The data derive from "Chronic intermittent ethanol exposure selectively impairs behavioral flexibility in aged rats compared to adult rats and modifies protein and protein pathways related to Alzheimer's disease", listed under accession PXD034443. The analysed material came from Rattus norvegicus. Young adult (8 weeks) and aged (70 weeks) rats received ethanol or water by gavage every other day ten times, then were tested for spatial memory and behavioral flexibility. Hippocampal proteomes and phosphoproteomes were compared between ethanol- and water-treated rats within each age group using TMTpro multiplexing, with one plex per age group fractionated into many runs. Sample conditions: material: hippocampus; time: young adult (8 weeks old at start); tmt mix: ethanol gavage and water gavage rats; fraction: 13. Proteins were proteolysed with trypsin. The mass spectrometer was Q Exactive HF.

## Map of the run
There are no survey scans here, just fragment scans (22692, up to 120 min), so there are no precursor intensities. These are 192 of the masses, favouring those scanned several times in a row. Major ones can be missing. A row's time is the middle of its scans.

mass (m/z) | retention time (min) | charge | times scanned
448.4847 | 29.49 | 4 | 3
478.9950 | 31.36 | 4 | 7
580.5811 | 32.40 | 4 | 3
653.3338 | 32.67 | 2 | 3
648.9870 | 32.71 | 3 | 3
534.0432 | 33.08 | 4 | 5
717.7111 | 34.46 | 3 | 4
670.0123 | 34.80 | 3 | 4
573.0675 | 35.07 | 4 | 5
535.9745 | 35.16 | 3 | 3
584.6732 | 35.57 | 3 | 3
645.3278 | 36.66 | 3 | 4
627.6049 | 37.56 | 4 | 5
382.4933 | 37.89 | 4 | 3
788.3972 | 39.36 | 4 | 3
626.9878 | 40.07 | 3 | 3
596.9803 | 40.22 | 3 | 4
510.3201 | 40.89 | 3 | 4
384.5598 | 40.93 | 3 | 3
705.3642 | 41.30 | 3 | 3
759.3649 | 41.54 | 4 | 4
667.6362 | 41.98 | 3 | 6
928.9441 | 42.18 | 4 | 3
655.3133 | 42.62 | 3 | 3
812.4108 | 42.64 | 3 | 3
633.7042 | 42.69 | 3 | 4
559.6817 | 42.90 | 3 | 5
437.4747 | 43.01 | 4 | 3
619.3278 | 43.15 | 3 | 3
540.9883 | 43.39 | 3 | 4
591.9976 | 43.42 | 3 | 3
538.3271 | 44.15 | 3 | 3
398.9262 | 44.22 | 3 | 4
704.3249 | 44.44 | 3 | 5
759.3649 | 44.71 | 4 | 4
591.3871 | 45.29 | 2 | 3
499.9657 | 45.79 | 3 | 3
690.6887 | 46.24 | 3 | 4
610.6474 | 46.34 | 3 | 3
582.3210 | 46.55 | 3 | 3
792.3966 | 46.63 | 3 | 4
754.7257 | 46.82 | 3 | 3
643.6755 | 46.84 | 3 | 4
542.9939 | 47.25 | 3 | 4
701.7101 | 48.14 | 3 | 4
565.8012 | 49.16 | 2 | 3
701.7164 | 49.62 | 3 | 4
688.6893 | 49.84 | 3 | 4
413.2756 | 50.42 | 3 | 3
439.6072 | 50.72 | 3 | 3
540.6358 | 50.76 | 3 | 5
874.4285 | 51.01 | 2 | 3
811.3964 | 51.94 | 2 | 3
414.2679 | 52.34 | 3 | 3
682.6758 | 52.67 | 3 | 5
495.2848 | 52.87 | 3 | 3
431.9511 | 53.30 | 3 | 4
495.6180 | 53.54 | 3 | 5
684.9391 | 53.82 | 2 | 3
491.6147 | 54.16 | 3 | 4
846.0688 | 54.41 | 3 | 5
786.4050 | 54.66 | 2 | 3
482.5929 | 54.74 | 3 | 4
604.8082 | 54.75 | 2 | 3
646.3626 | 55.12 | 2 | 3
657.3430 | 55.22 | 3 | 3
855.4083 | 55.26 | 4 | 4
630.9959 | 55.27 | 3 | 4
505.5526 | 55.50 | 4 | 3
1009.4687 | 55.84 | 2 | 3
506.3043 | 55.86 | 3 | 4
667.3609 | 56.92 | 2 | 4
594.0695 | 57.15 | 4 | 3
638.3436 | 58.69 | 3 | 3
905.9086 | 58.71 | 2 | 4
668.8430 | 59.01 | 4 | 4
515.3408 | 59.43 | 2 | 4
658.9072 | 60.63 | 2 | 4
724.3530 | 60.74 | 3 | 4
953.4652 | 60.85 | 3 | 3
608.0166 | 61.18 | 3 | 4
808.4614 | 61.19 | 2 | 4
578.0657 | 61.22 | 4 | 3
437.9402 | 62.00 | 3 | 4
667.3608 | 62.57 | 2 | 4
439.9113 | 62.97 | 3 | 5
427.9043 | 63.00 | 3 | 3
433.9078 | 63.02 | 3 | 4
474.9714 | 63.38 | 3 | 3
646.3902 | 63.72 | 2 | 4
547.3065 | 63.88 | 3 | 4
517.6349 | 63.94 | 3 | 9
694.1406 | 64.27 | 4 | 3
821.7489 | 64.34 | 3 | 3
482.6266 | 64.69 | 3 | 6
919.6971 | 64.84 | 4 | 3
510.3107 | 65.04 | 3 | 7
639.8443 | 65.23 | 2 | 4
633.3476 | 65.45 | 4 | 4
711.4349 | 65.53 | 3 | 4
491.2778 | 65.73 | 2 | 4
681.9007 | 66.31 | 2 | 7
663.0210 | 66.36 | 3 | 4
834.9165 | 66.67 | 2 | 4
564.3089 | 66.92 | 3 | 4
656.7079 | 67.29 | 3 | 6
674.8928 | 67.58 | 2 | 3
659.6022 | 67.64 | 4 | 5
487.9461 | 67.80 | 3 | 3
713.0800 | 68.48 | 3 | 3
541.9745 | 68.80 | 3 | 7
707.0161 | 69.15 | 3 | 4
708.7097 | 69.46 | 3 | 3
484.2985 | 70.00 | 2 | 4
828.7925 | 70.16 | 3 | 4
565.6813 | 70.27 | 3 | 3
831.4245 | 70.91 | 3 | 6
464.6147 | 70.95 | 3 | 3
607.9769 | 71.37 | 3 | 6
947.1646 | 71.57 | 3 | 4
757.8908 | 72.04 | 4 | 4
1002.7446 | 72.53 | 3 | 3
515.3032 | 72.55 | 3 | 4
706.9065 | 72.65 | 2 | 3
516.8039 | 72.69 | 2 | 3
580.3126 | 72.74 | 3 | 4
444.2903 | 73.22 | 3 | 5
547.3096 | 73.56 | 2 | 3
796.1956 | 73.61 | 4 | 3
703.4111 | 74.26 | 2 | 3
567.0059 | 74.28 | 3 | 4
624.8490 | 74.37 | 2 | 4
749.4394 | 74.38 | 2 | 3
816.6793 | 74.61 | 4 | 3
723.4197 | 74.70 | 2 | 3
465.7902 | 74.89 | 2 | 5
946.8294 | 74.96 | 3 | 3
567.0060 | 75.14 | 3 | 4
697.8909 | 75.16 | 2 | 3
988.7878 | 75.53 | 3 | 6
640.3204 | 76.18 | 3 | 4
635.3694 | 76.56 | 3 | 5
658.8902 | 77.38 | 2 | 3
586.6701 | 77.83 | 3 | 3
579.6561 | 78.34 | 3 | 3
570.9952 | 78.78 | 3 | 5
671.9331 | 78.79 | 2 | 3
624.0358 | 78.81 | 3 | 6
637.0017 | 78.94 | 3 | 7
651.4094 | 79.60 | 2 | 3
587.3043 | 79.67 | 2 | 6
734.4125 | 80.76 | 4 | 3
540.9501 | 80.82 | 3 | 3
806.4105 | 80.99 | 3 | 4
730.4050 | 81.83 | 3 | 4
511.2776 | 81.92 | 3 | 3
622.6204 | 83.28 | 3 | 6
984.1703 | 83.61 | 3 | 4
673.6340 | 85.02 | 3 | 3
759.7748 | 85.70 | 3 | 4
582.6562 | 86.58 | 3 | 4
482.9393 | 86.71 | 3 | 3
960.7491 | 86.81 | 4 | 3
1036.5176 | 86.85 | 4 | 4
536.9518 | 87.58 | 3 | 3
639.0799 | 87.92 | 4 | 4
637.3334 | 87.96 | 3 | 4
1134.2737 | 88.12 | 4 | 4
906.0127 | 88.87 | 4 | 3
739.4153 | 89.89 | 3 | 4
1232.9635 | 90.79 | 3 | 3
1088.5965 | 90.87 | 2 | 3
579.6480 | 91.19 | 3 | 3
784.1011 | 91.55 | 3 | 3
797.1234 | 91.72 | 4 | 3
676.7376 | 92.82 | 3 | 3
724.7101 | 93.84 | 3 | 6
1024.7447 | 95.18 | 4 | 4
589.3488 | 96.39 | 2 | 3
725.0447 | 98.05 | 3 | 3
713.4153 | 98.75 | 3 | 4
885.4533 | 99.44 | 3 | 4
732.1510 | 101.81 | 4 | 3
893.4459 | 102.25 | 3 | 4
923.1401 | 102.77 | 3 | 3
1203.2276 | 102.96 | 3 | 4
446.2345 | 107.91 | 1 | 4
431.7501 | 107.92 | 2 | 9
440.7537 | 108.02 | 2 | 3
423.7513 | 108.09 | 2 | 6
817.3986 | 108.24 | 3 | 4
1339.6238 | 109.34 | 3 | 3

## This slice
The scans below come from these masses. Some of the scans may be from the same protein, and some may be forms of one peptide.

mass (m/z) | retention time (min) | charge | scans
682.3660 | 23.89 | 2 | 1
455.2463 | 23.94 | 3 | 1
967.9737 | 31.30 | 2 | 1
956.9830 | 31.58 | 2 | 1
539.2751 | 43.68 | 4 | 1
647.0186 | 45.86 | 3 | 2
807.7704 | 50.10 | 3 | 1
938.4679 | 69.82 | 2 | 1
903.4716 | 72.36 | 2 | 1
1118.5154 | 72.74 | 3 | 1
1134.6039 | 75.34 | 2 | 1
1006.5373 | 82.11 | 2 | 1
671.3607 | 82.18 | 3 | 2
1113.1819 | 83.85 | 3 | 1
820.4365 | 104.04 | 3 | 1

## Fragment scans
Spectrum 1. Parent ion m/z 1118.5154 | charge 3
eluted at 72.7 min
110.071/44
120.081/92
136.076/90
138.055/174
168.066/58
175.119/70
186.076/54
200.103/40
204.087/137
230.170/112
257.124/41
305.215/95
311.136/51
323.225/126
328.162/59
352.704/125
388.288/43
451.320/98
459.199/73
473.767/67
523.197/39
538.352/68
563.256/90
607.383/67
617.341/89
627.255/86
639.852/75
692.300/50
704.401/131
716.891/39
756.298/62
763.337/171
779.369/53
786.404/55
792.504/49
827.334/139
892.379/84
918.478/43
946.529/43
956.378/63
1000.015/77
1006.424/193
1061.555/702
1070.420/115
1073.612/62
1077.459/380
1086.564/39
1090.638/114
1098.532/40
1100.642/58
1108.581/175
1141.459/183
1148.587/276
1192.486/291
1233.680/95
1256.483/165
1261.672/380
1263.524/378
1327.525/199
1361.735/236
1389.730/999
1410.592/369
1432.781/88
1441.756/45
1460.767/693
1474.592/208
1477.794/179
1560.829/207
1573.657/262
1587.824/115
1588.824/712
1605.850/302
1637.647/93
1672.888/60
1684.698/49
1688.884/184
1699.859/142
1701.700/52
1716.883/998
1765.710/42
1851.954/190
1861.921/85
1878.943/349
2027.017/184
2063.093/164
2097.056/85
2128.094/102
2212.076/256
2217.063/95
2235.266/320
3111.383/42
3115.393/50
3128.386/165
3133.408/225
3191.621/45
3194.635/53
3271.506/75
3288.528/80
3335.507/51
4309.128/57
Interpreted peaks: 120.081 [Imm-F] | 136.076 [Imm-Y] | 175.119 [y1] | 200.103 [int(QA)] | 257.124 [int(QQ)] | 305.215 [whole tag] | 328.162 [int(QAQ)] | 352.704 [b3^2] | 473.767 [b5^2] | 523.197 [y3-17] | 563.256 [y4-64] | 627.255 [y4] | 692.300 [y5-64] | 704.401 [b3] | 756.298 [y5] | 763.337 [y6-64] | 786.404 [b11-17^2] | 827.334 [y6] | 892.379 [y7-64] | 946.529 [b5] | 956.378 [y7] | 1006.424 [y8-64] | 1061.555 [b6] | 1070.420 [y8] | 1077.459 [y9-64] | 1098.532 [b16-17^2] | 1141.459 [y9] | 1148.587 [b7] | 1192.486 [y10-64] | 1233.680 [a8] | 1256.483 [y10] | 1261.672 [b8] | 1263.524 [y11-64] | 1327.525 [y11] | 1361.735 [a9] | 1389.730 [b9] | 1410.592 [y12-64] | 1460.767 [b10] | 1474.592 [y12] | 1560.829 [a11] | 1573.657 [y13-64] | 1588.824 [b11] | 1637.647 [y13] | 1688.884 [a12] | 1699.859 [b12-17] | 1716.883 [b12] | 1765.710 [y14] | 1861.921 [b13-18] | 2027.017 [b14]
Call: [+304.2071]-RQDLEDSLQAQQYFADANEAESW[+31.9898]M[+15.9949]R [probable, 90%]
From: Spectrin alpha chain, non-erythrocytic 1 (Sptan1, P16086)

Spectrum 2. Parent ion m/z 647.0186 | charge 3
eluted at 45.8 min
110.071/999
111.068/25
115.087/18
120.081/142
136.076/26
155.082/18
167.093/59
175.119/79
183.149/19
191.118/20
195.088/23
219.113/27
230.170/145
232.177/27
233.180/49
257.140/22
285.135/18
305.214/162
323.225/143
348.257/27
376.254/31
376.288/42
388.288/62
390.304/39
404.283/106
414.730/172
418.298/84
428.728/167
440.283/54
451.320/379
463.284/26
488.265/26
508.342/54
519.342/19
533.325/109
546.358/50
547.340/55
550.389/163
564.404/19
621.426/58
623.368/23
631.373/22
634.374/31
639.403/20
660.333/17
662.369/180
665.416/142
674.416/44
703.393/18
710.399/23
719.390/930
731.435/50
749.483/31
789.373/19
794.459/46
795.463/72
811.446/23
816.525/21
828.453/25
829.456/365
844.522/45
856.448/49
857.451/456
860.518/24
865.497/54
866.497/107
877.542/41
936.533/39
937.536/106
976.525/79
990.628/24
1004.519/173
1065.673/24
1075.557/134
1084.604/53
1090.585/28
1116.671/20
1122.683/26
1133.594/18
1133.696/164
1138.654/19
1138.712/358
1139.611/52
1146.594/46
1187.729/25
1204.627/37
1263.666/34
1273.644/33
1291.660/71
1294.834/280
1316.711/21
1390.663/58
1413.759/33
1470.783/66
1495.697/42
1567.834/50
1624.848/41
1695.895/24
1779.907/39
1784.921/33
Interpreted peaks: 110.071 [Imm-H] | 120.081 [Imm-F] | 167.093 [int(GH-28)] | 191.118 [int(FA-28)] | 195.088 [int(GH)] | 219.113 [int(FA)] | 257.140 [int(HF-28)] | 285.135 [int(HF)] | 305.214 [whole tag] | 376.288 [a1] | 404.283 [b1] | 428.728 [b5^2] | 451.320 [y1] | 533.325 [b2] | 550.389 [y2] | 634.374 [a3] | 662.369 [b3] | 665.416 [y3] | 719.390 [b4] | 794.459 [y4] | 828.453 [a5] | 856.448 [b5] | 865.497 [y5] | 936.533 [y6]
Call: [+304.2071]-VEEGHFAAEDVK[+304.2071] [secure, 99%]
From: Spectrin alpha chain, non-erythrocytic 1 (Sptan1, P16086)

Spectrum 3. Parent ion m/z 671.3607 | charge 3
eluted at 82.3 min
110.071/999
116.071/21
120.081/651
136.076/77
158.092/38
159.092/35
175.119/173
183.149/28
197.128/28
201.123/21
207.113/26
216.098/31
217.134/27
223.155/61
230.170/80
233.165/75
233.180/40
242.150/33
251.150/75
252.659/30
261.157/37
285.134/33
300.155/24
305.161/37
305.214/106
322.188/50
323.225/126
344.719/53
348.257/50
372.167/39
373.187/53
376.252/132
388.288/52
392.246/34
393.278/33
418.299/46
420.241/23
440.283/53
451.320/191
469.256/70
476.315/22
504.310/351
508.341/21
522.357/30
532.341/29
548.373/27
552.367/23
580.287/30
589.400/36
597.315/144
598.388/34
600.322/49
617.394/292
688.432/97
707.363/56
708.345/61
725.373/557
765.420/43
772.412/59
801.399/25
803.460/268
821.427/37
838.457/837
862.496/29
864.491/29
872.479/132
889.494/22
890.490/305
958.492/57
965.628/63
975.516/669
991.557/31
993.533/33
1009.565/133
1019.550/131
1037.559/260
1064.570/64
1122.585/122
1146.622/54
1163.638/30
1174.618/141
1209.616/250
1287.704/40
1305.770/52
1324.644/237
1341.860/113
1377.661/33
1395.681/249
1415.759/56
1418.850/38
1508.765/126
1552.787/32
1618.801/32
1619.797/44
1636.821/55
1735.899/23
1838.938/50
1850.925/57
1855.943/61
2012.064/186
Interpreted peaks: 110.071 [Imm-H] | 120.081 [Imm-F] | 158.092 [y1-17] | 175.119 [y1] | 223.155 [int(HL-28)] | 242.150 [int(QL)] | 251.150 [int(HL)] | 285.134 [int(FH)] | 300.155 [int(LAD)] | 305.161 [y2-17] | 305.214 [whole tag] | 322.188 [y2] | 348.257 [a1] | 372.167 [int(SFH)] | 376.252 [b1] | 469.256 [y3] | 476.315 [a2] | 504.310 [b2] | 580.287 [y4-17] | 589.400 [a3] | 597.315 [y4] | 617.394 [b3] | 688.432 [b4] | 708.345 [y5-17] | 725.373 [y5] | 772.412 [b11^2] | 803.460 [b5] | 821.427 [y6-17] | 838.457 [y6] | 862.496 [a6] | 872.479 [b6-18] | 890.490 [b6] | 958.492 [y7-17] | 975.516 [y7] | 1009.565 [a7] | 1019.550 [b7-18] | 1037.559 [b7] | 1122.585 [y8] | 1146.622 [a8] | 1174.618 [b8] | 1209.616 [y9] | 1287.704 [b9] | 1324.644 [y10] | 1377.661 [y11-18] | 1395.681 [y11] | 1415.759 [b10] | 1508.765 [y12] | 1618.801 [y13-18] | 1619.797 [y13-17] | 1636.821 [y13] | 2012.064 [p]
Call: [+304.2071]-AQLADSFHLQQFFR [secure, 99%]
From: Spectrin alpha chain, non-erythrocytic 1 (Sptan1, P16086)

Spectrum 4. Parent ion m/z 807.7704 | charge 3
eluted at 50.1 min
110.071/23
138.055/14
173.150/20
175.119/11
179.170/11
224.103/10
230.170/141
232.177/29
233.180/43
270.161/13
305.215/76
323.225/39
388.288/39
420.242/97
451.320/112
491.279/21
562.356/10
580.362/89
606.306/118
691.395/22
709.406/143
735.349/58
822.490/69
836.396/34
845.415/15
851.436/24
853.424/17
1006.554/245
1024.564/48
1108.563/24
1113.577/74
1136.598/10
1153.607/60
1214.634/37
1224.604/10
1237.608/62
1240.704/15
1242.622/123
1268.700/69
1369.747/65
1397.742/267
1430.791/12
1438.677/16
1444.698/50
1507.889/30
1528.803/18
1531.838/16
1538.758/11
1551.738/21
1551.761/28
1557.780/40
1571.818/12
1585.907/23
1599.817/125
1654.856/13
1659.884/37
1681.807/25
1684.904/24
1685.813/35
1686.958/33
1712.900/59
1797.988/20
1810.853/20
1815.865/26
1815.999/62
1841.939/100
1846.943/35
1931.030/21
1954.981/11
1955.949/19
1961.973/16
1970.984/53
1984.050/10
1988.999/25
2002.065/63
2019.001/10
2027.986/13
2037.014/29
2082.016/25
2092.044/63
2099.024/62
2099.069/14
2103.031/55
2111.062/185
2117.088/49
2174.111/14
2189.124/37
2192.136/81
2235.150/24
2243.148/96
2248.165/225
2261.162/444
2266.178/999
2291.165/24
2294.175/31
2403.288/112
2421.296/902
Interpreted peaks: 305.215 [whole tag] | 420.242 [b1] | 451.320 [y1] | 491.279 [b2] | 562.356 [y2-18] | 580.362 [y2] | 606.306 [b3] | 691.395 [y3-18] | 709.406 [y3] | 735.349 [b4] | 822.490 [y4] | 836.396 [b5] | 1006.554 [y5-18] | 1024.564 [y5] | 1153.607 [y6] | 1240.704 [a6] | 1268.700 [b6] | 1369.747 [a7] | 1397.742 [b7] | 1571.818 [a8] | 1585.907 [y7] | 1599.817 [b8] | 1684.904 [a9] | 1686.958 [y8] | 1712.900 [b9] | 1797.988 [y9-18] | 1815.999 [y9] | 1841.939 [b10] | 1931.030 [y10] | 1970.984 [b11] | 1984.050 [y11-18] | 2002.065 [y11] | 2421.296 [p]
Call: [+304.2071]-DADETK[+304.2071]EW[+15.9949]IEEK[+304.2071] [probable, 90%]
From: Spectrin alpha chain, non-erythrocytic 1 (Sptan1, P16086)

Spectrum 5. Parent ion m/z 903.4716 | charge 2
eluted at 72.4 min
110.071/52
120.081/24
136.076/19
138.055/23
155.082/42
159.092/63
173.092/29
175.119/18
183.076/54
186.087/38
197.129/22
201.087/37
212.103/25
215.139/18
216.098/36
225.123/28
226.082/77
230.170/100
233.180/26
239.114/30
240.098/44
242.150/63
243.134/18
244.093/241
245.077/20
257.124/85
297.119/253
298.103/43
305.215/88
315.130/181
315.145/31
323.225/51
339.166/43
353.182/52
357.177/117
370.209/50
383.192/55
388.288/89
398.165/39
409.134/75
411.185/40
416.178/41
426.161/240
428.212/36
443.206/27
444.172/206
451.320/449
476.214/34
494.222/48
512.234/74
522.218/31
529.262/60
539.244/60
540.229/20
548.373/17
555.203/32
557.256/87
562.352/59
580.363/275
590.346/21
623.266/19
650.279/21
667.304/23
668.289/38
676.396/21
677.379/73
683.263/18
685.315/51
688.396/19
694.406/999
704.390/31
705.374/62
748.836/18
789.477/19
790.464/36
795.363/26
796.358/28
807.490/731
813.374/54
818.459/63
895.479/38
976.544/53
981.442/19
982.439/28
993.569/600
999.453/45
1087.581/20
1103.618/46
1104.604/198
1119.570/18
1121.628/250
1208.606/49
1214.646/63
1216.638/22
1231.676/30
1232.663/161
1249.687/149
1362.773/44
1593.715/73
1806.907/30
Interpreted peaks: 159.092 [Imm-W] | 173.092 [a2] | 183.076 [b2-18] | 186.087 [int(AN)] | 201.087 [b2] | 215.139 [int(EL-28)] | 216.098 [int(NE-28)] | 225.123 [int(EL-18)] | 226.082 [int(NE-18)] | 242.150 [int(LQ)] | 243.134 [int(EL)] | 244.093 [int(NE)] | 257.124 [int(QQ)] | 297.119 [b3-18] | 298.103 [b3-17] | 305.215 [whole tag] | 315.130 [b3] | 315.145 [int(QW)] | 339.166 [int(NEL-18)] | 357.177 [int(NEL)] | 370.209 [int(LQQ)] | 416.178 [a4] | 426.161 [b4-18] | 428.212 [int(ANEL)] | 443.206 [int(QQW)] | 444.172 [b4] | 451.320 [y1] | 529.262 [a5] | 539.244 [b5-18] | 540.229 [b5-17] | 557.256 [b5] | 562.352 [y2-18] | 580.363 [y2] | 667.304 [b6-18] | 668.289 [b6-17] | 676.396 [y3-18] | 677.379 [y3-17] | 685.315 [b6] | 694.406 [y3] | 789.477 [y4-18] | 790.464 [y4-17] | 795.363 [b7-18] | 807.490 [y4] | 813.374 [b7] | 976.544 [y5-17] | 981.442 [b8-18] | 993.569 [y5] | 999.453 [b8] | 1103.618 [y6-18] | 1104.604 [y6-17] | 1121.628 [y6] | 1231.676 [y7-18] | 1232.663 [y7-17] | 1249.687 [y7] | 1362.773 [y8]
Call: EANELQQWINEK[+304.2071] [secure, 99%]
From: Spectrin alpha chain, non-erythrocytic 1 (Sptan1, P16086)

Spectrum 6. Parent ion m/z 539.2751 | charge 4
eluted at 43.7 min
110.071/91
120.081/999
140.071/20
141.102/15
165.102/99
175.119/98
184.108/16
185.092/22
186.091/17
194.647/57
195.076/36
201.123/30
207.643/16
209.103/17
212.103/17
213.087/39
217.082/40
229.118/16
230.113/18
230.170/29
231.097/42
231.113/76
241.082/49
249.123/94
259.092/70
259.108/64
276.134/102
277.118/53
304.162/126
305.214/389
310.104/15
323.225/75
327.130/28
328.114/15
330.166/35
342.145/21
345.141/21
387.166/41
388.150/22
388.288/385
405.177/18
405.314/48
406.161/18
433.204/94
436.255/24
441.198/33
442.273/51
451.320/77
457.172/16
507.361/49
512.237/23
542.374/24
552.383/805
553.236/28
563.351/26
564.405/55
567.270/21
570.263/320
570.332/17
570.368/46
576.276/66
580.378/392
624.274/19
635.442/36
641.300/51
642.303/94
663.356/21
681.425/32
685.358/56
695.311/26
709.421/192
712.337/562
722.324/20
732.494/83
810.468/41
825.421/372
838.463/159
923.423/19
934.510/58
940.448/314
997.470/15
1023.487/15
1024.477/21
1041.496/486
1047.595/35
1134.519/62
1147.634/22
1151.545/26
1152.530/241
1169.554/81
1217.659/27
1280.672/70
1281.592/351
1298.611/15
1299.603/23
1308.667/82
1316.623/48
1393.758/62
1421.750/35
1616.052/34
Interpreted peaks: 110.071 [Imm-H] | 120.081 [Imm-F] | 175.119 [y1] | 201.123 [int(DL-28)] | 209.103 [int(AH)] | 212.103 [int(QT-18)] | 217.082 [int(TD)] | 229.118 [int(DL)] | 230.113 [int(QT)] | 231.097 [int(EE-28)] | 241.082 [int(EE-18)] | 259.092 [int(EE)] | 276.134 [int(FQ)] | 277.118 [y4-17^2] | 304.162 [y2] | 305.214 [whole tag] | 327.130 [int(QTD-18)] | 330.166 [int(TDL)] | 345.141 [int(QTD)] | 387.166 [int(EFQ-18)] | 388.150 [int(FEE-18)] | 405.177 [int(EFQ)] | 405.314 [a1] | 406.161 [int(FEE)] | 433.204 [y3] | 552.383 [a2] | 553.236 [y4-17] | 563.351 [b2-17] | 570.263 [y4] | 576.276 [y10-18^2] | 580.378 [b2] | 624.274 [y5-17] | 641.300 [y5] | 681.425 [a3] | 695.311 [y6-17] | 709.421 [b3] | 712.337 [y6] | 810.468 [a4] | 825.421 [y7] | 838.463 [b4] | 923.423 [y8-17] | 940.448 [y8] | 1023.487 [y9-18] | 1024.477 [y9-17] | 1041.496 [y9] | 1151.545 [y10-18] | 1152.530 [y10-17] | 1169.554 [y10] | 1298.611 [y11-18] | 1299.603 [y11-17] | 1316.623 [y11]
Call: K[+304.2071]FEEFQTDLAAHEER [favoured, 75%] / [+304.2071]-KFEEFQTDLAAHEER [outside chance, 25%]
From: Spectrin alpha chain, non-erythrocytic 1 (Sptan1, P16086)

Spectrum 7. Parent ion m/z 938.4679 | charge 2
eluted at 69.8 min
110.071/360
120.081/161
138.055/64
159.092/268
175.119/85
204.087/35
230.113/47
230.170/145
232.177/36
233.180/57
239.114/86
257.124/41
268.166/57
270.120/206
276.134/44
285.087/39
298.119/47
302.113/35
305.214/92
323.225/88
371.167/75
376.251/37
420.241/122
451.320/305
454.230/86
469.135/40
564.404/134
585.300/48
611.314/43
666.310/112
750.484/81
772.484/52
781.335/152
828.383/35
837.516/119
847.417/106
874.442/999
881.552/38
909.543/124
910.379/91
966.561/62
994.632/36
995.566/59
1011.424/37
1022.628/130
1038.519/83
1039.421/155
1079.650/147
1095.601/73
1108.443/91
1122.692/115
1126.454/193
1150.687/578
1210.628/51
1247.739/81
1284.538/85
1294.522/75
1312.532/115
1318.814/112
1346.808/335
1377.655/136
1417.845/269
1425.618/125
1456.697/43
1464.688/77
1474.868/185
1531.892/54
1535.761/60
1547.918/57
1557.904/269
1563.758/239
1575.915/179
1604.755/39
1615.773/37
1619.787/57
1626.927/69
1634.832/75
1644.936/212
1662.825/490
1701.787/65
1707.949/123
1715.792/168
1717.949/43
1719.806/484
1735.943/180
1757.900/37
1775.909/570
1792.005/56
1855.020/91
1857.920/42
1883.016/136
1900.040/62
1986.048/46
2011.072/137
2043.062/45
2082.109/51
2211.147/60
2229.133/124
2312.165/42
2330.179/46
Interpreted peaks: 159.092 [Imm-W] | 305.214 [whole tag] | 420.241 [b1] | 451.320 [y1] | 564.404 [y2] | 666.310 [b3] | 750.484 [y3] | 781.335 [b4] | 837.516 [y4] | 910.379 [b5] | 966.561 [y5] | 1011.424 [a6] | 1039.421 [b6] | 1095.601 [y6] | 1108.443 [b7-18] | 1126.454 [b7] | 1210.628 [y7] | 1284.538 [a8] | 1294.522 [b8-18] | 1312.532 [b8] | 1425.618 [b9] | 1456.697 [y9]
Call: [+304.2071]-DMDDEESWIK[+304.2071] [secure, 99%]
From: Spectrin alpha chain, non-erythrocytic 1 (Sptan1, P16086)

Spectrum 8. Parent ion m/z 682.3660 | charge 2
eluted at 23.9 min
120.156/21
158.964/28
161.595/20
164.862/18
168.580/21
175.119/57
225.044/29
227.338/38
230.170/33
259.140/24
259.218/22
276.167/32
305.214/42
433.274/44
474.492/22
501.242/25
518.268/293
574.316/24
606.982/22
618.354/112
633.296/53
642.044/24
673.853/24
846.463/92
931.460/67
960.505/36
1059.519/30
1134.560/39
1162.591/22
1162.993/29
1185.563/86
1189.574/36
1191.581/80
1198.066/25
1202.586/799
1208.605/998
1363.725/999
Interpreted peaks: 175.119 [y1] | 259.140 [y2-17] | 276.167 [y2] | 305.214 [whole tag] | 433.274 [b1] | 501.242 [y4-17] | 518.268 [y4] | 618.354 [b3] | 633.296 [y5] | 673.853 [p-17^2] | 846.463 [b5] | 931.460 [y8] | 960.505 [b6] | 1363.725 [p]
Call: [+304.2071]-QGQIDNQTR [secure, 99%]
From: Spectrin alpha chain, non-erythrocytic 1 (Sptan1, P16086)

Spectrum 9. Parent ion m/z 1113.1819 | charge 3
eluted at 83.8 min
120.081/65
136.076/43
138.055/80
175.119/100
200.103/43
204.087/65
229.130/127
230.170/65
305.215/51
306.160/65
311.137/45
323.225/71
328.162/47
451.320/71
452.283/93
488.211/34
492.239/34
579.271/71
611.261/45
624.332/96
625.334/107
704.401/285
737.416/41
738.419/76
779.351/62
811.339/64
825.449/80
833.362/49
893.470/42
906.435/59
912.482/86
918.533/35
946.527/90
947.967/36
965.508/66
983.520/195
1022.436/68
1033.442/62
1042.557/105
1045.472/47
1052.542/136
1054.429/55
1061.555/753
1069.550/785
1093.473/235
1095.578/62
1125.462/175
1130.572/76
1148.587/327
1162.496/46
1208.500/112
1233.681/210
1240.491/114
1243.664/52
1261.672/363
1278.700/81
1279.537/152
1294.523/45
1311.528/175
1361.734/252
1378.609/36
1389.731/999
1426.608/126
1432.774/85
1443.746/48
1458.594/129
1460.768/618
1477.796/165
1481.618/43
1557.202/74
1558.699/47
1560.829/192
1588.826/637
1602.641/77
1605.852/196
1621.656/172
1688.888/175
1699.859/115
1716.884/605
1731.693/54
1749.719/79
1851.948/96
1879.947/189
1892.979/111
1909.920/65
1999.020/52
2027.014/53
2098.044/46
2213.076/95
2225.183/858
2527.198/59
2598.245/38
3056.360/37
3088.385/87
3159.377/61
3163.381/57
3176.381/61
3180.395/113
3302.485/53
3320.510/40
Interpreted peaks: 120.081 [Imm-F] | 136.076 [Imm-Y] | 175.119 [y1] | 200.103 [int(QA)] | 305.215 [whole tag] | 306.160 [y2] | 311.137 [int(YF)] | 328.162 [int(QAQ)] | 611.261 [y4] | 704.401 [b3] | 811.339 [y6] | 918.533 [a5] | 946.527 [b5] | 1054.429 [y8] | 1061.555 [b6] | 1125.462 [y9] | 1130.572 [b7-18] | 1148.587 [b7] | 1233.681 [a8] | 1240.491 [y10] | 1243.664 [b8-18] | 1261.672 [b8] | 1311.528 [y11] | 1361.734 [a9] | 1389.731 [b9] | 1432.774 [a10] | 1443.746 [b10-17] | 1458.594 [y12] | 1460.768 [b10] | 1560.829 [a11] | 1588.826 [b11] | 1621.656 [y13] | 1688.888 [a12] | 1699.859 [b12-17] | 1716.884 [b12] | 1731.693 [y14-18] | 1749.719 [y14] | 1851.948 [a13] | 1879.947 [b13] | 1999.020 [a14] | 2027.014 [b14] | 2098.044 [b15] | 2213.076 [b16] | 2527.198 [b19] | 2598.245 [b20]
Call: [+304.2071]-RQDLEDSLQAQQYFADANEAESW[+31.9898]MR [uncertain, 40%]
From: Spectrin alpha chain, non-erythrocytic 1 (Sptan1, P16086), if the peptide is right

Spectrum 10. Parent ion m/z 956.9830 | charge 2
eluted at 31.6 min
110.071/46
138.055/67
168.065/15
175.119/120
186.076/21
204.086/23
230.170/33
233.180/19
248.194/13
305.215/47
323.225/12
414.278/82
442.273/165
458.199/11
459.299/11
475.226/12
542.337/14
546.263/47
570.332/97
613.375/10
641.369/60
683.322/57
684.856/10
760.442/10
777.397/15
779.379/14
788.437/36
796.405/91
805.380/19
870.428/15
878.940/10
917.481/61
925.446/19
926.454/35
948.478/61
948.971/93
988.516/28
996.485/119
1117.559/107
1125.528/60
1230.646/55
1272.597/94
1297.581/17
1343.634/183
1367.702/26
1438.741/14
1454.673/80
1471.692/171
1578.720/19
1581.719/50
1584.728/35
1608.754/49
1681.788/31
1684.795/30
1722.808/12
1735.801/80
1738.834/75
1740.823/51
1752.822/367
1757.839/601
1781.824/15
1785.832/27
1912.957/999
Interpreted peaks: 110.071 [Imm-H] | 175.119 [y1] | 305.215 [whole tag] | 414.278 [a1] | 442.273 [b1] | 458.199 [y4-17] | 475.226 [y4] | 542.337 [a2] | 546.263 [y5] | 570.332 [b2] | 613.375 [a3] | 641.369 [b3] | 683.322 [y6] | 760.442 [a4] | 779.379 [y7-17] | 788.437 [b4] | 796.405 [y7] | 917.481 [b5] | 925.446 [y8] | 948.478 [p-17^2] | 948.971 [p-17^2+i] | 988.516 [b6] | 996.485 [y9] | 1117.559 [b7] | 1125.528 [y10] | 1230.646 [b8] | 1272.597 [y11] | 1343.634 [y12] | 1367.702 [b9] | 1438.741 [b10] | 1454.673 [y13-17] | 1471.692 [y13] | 1738.834 [b13] | 1912.957 [p]
Call: [+304.2071]-HQAFEAELHANADR [secure, 99%]
From: Spectrin alpha chain, non-erythrocytic 1 (Sptan1, P16086)

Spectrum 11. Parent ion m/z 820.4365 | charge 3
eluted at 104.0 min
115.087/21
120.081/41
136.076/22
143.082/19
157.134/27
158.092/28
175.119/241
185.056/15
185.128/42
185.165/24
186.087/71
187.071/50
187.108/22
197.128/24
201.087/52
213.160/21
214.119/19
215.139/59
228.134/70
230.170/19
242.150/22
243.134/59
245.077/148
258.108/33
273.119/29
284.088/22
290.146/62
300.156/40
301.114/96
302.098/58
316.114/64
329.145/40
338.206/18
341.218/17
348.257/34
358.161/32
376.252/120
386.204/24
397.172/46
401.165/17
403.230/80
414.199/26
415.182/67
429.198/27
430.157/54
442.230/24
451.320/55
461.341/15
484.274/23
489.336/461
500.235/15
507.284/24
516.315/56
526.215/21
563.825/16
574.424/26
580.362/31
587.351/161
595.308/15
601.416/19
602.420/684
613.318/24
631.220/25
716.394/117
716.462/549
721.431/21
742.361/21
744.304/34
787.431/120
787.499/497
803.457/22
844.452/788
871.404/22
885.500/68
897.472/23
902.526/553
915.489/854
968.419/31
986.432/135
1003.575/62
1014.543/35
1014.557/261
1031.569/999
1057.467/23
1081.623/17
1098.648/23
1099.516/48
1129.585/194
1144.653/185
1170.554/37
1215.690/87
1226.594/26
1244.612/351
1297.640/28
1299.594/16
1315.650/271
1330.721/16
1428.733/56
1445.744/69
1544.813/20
Interpreted peaks: 157.134 [int(LA-28)] | 158.092 [y1-17] | 175.119 [y1] | 185.128 [int(LA)] | 186.087 [int(NA)] | 187.071 [int(AD)] | 201.087 [int(AE)] | 215.139 [int(EL-28)] | 228.134 [int(IN)] | 243.134 [int(EL)] | 245.077 [int(DE)] | 258.108 [int(GAE)] | 273.119 [y2-17] | 290.146 [y2] | 300.156 [int(LAN[+0.9840])] | 301.114 [int(NAD)] | 302.098 [int(AN[+0.9840]D)] | 316.114 [int(ADE)] | 329.145 [int(AGAE)] | 341.218 [int(LIN)] | 348.257 [a1] | 358.161 [int(DEL)] | 376.252 [b1] | 386.204 [y3-17] | 401.165 [int(AN[+0.9840]DV)] | 403.230 [y3] | 414.199 [int(INAD)] | 415.182 [int(LAN[+0.9840]D)] | 429.198 [int(ADEL)] | 430.157 [int(NADE)] | 461.341 [a2] | 489.336 [b2] | 516.315 [y4] | 574.424 [a3] | 587.351 [y5] | 602.420 [b3] | 716.394 [y6] | 716.462 [b4] | 787.431 [y7] | 787.499 [b5] | 844.452 [y8] | 885.500 [b6-17] | 897.472 [y9-18] | 902.526 [b6] | 915.489 [y9] | 1003.575 [a7] | 1014.543 [b7-17] | 1014.557 [y10] | 1031.569 [b7] | 1129.585 [y11] | 1144.653 [b8] | 1215.690 [b9] | 1226.594 [y12-18] | 1244.612 [y12] | 1297.640 [y13-18] | 1315.650 [y13] | 1330.721 [b10] | 1428.733 [y14] | 1445.744 [b11] | 1544.813 [b12]
Call: [+304.2071]-ALINADELAN[+0.9840]DVAGAEALLDR [secure, 99%]
From: Spectrin alpha chain, non-erythrocytic 1 (Sptan1, P16086)

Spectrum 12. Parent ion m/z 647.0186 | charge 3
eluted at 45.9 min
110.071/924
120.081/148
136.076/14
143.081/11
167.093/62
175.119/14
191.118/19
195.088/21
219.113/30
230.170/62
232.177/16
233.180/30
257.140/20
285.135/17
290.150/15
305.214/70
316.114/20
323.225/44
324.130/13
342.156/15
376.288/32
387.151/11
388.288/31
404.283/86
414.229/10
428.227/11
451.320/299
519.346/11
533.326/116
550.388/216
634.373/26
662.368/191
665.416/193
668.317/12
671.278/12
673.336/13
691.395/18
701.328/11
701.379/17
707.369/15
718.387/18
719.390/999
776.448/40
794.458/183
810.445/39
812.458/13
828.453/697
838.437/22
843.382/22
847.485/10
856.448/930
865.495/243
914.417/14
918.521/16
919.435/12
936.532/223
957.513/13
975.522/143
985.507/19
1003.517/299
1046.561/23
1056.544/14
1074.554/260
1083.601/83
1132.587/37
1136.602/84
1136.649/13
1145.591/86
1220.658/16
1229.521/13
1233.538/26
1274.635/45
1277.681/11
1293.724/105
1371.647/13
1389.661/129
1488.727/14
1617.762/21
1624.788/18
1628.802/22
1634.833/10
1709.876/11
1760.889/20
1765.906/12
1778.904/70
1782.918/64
Same precursor as scan 2 and at about the same time. Recurring here: that scan's b4, b5, y1, y2, y3, y4, y5 and y6.
Interpreted peaks: 110.071 [Imm-H] | 120.081 [Imm-F] | 143.081 [int(AA)] | 167.093 [int(GH-28)] | 191.118 [int(FA-28)] | 195.088 [int(GH)] | 219.113 [int(FA)] | 257.140 [int(HF-28)] | 285.135 [int(HF)] | 290.150 [int(FAA)] | 305.214 [whole tag] | 316.114 [int(EEG)] | 324.130 [int(EGH)] | 342.156 [int(GHF)] | 376.288 [a1] | 387.151 [int(AAED)] | 404.283 [b1] | 451.320 [y1] | 533.326 [b2] | 550.388 [y2] | 634.373 [a3] | 662.368 [b3] | 665.416 [y3] | 691.395 [a4] | 701.379 [b4-18] | 719.390 [b4] | 776.448 [y4-18] | 794.458 [y4] | 828.453 [a5] | 838.437 [b5-18] | 847.485 [y5-18] | 856.448 [b5] | 865.495 [y5] | 918.521 [y6-18] | 936.532 [y6] | 975.522 [a6] | 985.507 [b6-18] | 1003.517 [b6] | 1046.561 [a7] | 1056.544 [b7-18] | 1074.554 [b7] | 1083.601 [y7] | 1145.591 [b8] | 1220.658 [y8] | 1274.635 [b9] | 1277.681 [y9] | 1371.647 [b10-18] | 1389.661 [b10] | 1488.727 [b11]
Call: [+304.2071]-VEEGHFAAEDVK[+304.2071] [secure, 99%]
From: Spectrin alpha chain, non-erythrocytic 1 (Sptan1, P16086)

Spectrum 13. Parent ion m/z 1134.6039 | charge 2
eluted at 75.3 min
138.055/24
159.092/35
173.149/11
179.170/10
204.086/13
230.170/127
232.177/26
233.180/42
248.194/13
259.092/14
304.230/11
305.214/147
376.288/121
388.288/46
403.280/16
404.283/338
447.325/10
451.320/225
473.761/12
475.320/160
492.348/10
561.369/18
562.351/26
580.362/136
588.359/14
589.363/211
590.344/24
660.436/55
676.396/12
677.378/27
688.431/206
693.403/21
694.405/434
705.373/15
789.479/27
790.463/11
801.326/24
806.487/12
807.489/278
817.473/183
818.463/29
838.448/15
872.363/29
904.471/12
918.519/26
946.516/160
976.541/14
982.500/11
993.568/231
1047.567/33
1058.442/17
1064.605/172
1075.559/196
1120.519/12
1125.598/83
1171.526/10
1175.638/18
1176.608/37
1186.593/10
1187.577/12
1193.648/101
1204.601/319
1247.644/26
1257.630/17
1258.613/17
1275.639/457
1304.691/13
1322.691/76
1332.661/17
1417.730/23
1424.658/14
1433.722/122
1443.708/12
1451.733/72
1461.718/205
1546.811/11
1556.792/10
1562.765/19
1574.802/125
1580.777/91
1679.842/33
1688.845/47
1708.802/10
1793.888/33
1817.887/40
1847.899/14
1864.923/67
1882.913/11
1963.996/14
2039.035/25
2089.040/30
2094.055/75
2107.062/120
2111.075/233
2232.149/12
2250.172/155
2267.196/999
Interpreted peaks: 159.092 [Imm-W] | 259.092 [int(EE)] | 305.214 [whole tag] | 376.288 [a1] | 404.283 [b1] | 447.325 [a2] | 451.320 [y1] | 475.320 [b2] | 561.369 [a3] | 562.351 [y2-18] | 580.362 [y2] | 589.363 [b3] | 660.436 [a4] | 676.396 [y3-18] | 677.378 [y3-17] | 688.431 [b4] | 694.405 [y3] | 789.479 [y4-18] | 790.463 [y4-17] | 807.489 [y4] | 817.473 [b5] | 918.519 [a6] | 946.516 [b6] | 976.541 [y5-17] | 993.568 [y5] | 1047.567 [a7] | 1064.605 [y6] | 1075.559 [b7] | 1125.598 [p-18^2] | 1175.638 [y7-18] | 1176.608 [a8] | 1186.593 [b8-18] | 1187.577 [b8-17] | 1193.648 [y7] | 1204.601 [b8] | 1247.644 [a9] | 1257.630 [b9-18] | 1258.613 [b9-17] | 1275.639 [b9] | 1304.691 [y8-18] | 1322.691 [y8] | 1433.722 [y9-18] | 1443.708 [b10-18] | 1451.733 [y9] | 1461.718 [b10] | 1546.811 [a11] | 1556.792 [b11-18] | 1562.765 [y10-18] | 1574.802 [b11] | 1580.777 [y10] | 1679.842 [y11] | 1688.845 [b12] | 1793.888 [y12] | 1817.887 [b13] | 1847.899 [y13-17] | 1864.923 [y13]
Call: [+304.2071]-VANVEEEEAWINEK[+304.2071] [secure, 99%]
From: Spectrin alpha chain, non-erythrocytic 1 (Sptan1, P16086)

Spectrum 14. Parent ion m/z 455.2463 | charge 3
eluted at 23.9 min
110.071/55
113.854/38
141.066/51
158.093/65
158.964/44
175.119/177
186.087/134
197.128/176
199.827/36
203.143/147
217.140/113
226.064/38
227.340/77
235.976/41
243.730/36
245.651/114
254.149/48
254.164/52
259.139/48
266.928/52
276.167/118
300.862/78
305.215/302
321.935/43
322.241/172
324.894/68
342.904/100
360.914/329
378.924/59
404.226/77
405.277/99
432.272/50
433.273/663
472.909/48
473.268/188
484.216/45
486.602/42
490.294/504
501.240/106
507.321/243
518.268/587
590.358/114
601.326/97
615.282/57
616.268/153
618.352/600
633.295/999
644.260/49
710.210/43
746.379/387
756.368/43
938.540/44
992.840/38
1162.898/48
Same neutral mass as scan 8, at another charge and at about the same time. The peaks in common include that scan's b1, b3, y1, y2, y4 and y5.
Interpreted peaks: 158.093 [y1-17] | 175.119 [y1] | 186.087 [int(GQ)] | 259.139 [y2-17] | 276.167 [y2] | 305.215 [whole tag] | 404.226 [y3] | 405.277 [a1] | 433.273 [b1] | 473.268 [b2-17] | 490.294 [b2] | 501.240 [y4-17] | 518.268 [y4] | 590.358 [a3] | 601.326 [b3-17] | 615.282 [y5-18] | 616.268 [y5-17] | 618.352 [b3] | 633.295 [y5] | 746.379 [y6]
Call: [+304.2071]-QGQIDNQTR [secure, 99%]
From: Spectrin alpha chain, non-erythrocytic 1 (Sptan1, P16086)

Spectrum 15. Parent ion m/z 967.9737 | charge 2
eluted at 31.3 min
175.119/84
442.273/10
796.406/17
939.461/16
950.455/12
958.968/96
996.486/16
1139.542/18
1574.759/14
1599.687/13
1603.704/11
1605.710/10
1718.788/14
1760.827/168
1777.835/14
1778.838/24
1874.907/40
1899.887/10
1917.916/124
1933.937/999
Interpreted peaks: 175.119 [y1] | 442.273 [b1] | 796.406 [y7] | 939.461 [b5] | 958.968 [p-18^2] | 996.486 [y9] | 1139.542 [b7] | 1574.759 [b11] | 1760.827 [b13]
Call: [+304.2071]-HQAFEAELHANADR plus a sodium ion in place of a proton (+21.982 Da), site not determined [uncertain, 40%]
From: Spectrin alpha chain, non-erythrocytic 1 (Sptan1, P16086), if the peptide is right

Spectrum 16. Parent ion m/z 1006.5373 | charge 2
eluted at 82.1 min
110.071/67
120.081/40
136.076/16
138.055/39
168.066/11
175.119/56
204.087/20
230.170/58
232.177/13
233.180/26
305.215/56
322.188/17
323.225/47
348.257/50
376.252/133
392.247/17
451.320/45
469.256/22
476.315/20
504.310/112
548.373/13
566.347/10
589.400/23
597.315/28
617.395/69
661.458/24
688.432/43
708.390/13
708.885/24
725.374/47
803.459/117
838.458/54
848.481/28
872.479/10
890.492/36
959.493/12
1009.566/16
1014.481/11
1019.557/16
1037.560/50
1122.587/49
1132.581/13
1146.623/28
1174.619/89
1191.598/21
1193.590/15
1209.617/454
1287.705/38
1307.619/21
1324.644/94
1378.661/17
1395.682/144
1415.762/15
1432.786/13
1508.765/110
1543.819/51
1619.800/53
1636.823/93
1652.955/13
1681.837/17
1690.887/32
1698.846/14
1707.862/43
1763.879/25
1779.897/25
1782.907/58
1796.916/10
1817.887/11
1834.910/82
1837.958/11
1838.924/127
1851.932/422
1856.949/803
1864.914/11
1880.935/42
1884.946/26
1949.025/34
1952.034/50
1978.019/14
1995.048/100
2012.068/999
Same neutral mass as scan 3, at another charge and at about the same time. Shared peaks include that scan's y5, y6, y8, y9, y10, y11, y12 and y13.
Interpreted peaks: 110.071 [Imm-H] | 120.081 [Imm-F] | 175.119 [y1] | 305.215 [whole tag] | 322.188 [y2] | 348.257 [a1] | 376.252 [b1] | 469.256 [y3] | 476.315 [a2] | 504.310 [b2] | 589.400 [a3] | 597.315 [y4] | 617.395 [b3] | 688.432 [b4] | 708.390 [b10^2] | 725.374 [y5] | 803.459 [b5] | 838.458 [y6] | 872.479 [b6-18] | 890.492 [b6] | 1009.566 [a7] | 1019.557 [b7-18] | 1037.560 [b7] | 1122.587 [y8] | 1146.623 [a8] | 1174.619 [b8] | 1191.598 [y9-18] | 1209.617 [y9] | 1287.705 [b9] | 1307.619 [y10-17] | 1324.644 [y10] | 1378.661 [y11-17] | 1395.682 [y11] | 1415.762 [b10] | 1508.765 [y12] | 1543.819 [b11] | 1619.800 [y13-17] | 1636.823 [y13] | 1690.887 [b12] | 1837.958 [b13] | 2012.068 [p]
Call: [+304.2071]-AQLADSFHLQQFFR [secure, 99%]
From: Spectrin alpha chain, non-erythrocytic 1 (Sptan1, P16086)

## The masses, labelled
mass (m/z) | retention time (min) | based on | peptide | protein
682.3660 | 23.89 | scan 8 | [+304.2071]-QGQIDNQTR | Sptan1
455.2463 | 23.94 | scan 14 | [+304.2071]-QGQIDNQTR | Sptan1
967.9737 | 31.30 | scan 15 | [+304.2071]-HQAFEAELHANADR and a sodium ion in place of a proton (+21.982 Da), position not fixed by the fragments (only a guess) | Sptan1, if the peptide is right
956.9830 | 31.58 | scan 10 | [+304.2071]-HQAFEAELHANADR | Sptan1
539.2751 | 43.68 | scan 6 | K[+304.2071]FEEFQTDLAAHEER (site uncertain) | Sptan1
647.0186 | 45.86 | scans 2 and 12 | [+304.2071]-VEEGHFAAEDVK[+304.2071] | Sptan1
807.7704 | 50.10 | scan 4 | [+304.2071]-DADETK[+304.2071]EW[+15.9949]IEEK[+304.2071] | Sptan1
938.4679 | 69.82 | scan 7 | [+304.2071]-DMDDEESWIK[+304.2071] | Sptan1
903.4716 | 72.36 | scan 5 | EANELQQWINEK[+304.2071] | Sptan1
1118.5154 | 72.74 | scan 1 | [+304.2071]-RQDLEDSLQAQQYFADANEAESW[+31.9898]M[+15.9949]R | Sptan1
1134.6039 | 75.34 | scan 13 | [+304.2071]-VANVEEEEAWINEK[+304.2071] | Sptan1
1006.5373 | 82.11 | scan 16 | [+304.2071]-AQLADSFHLQQFFR | Sptan1
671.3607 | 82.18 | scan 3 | [+304.2071]-AQLADSFHLQQFFR | Sptan1
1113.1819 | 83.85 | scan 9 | [+304.2071]-RQDLEDSLQAQQYFADANEAESW[+31.9898]MR (only a guess) | Sptan1, if the peptide is right
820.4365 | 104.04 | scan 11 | [+304.2071]-ALINADELAN[+0.9840]DVAGAEALLDR | Sptan1

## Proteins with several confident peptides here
- Scans 1, 2, 3, 4, 5, 6, 7, 8, 10, 11, 12, 13, 14 and 16: 11 peptides of Spectrin alpha chain, non-erythrocytic 1 (Sptan1, P16086). These scans cover residues 190-204, 382-402, 567-580, 851-862, 883-907, 1046-1054, 1099-1110, 1241-1252, 1592-1605, 1772-1781 and 1876-1889 of its 2472 residues. Scans 9 and 15 may belong here too.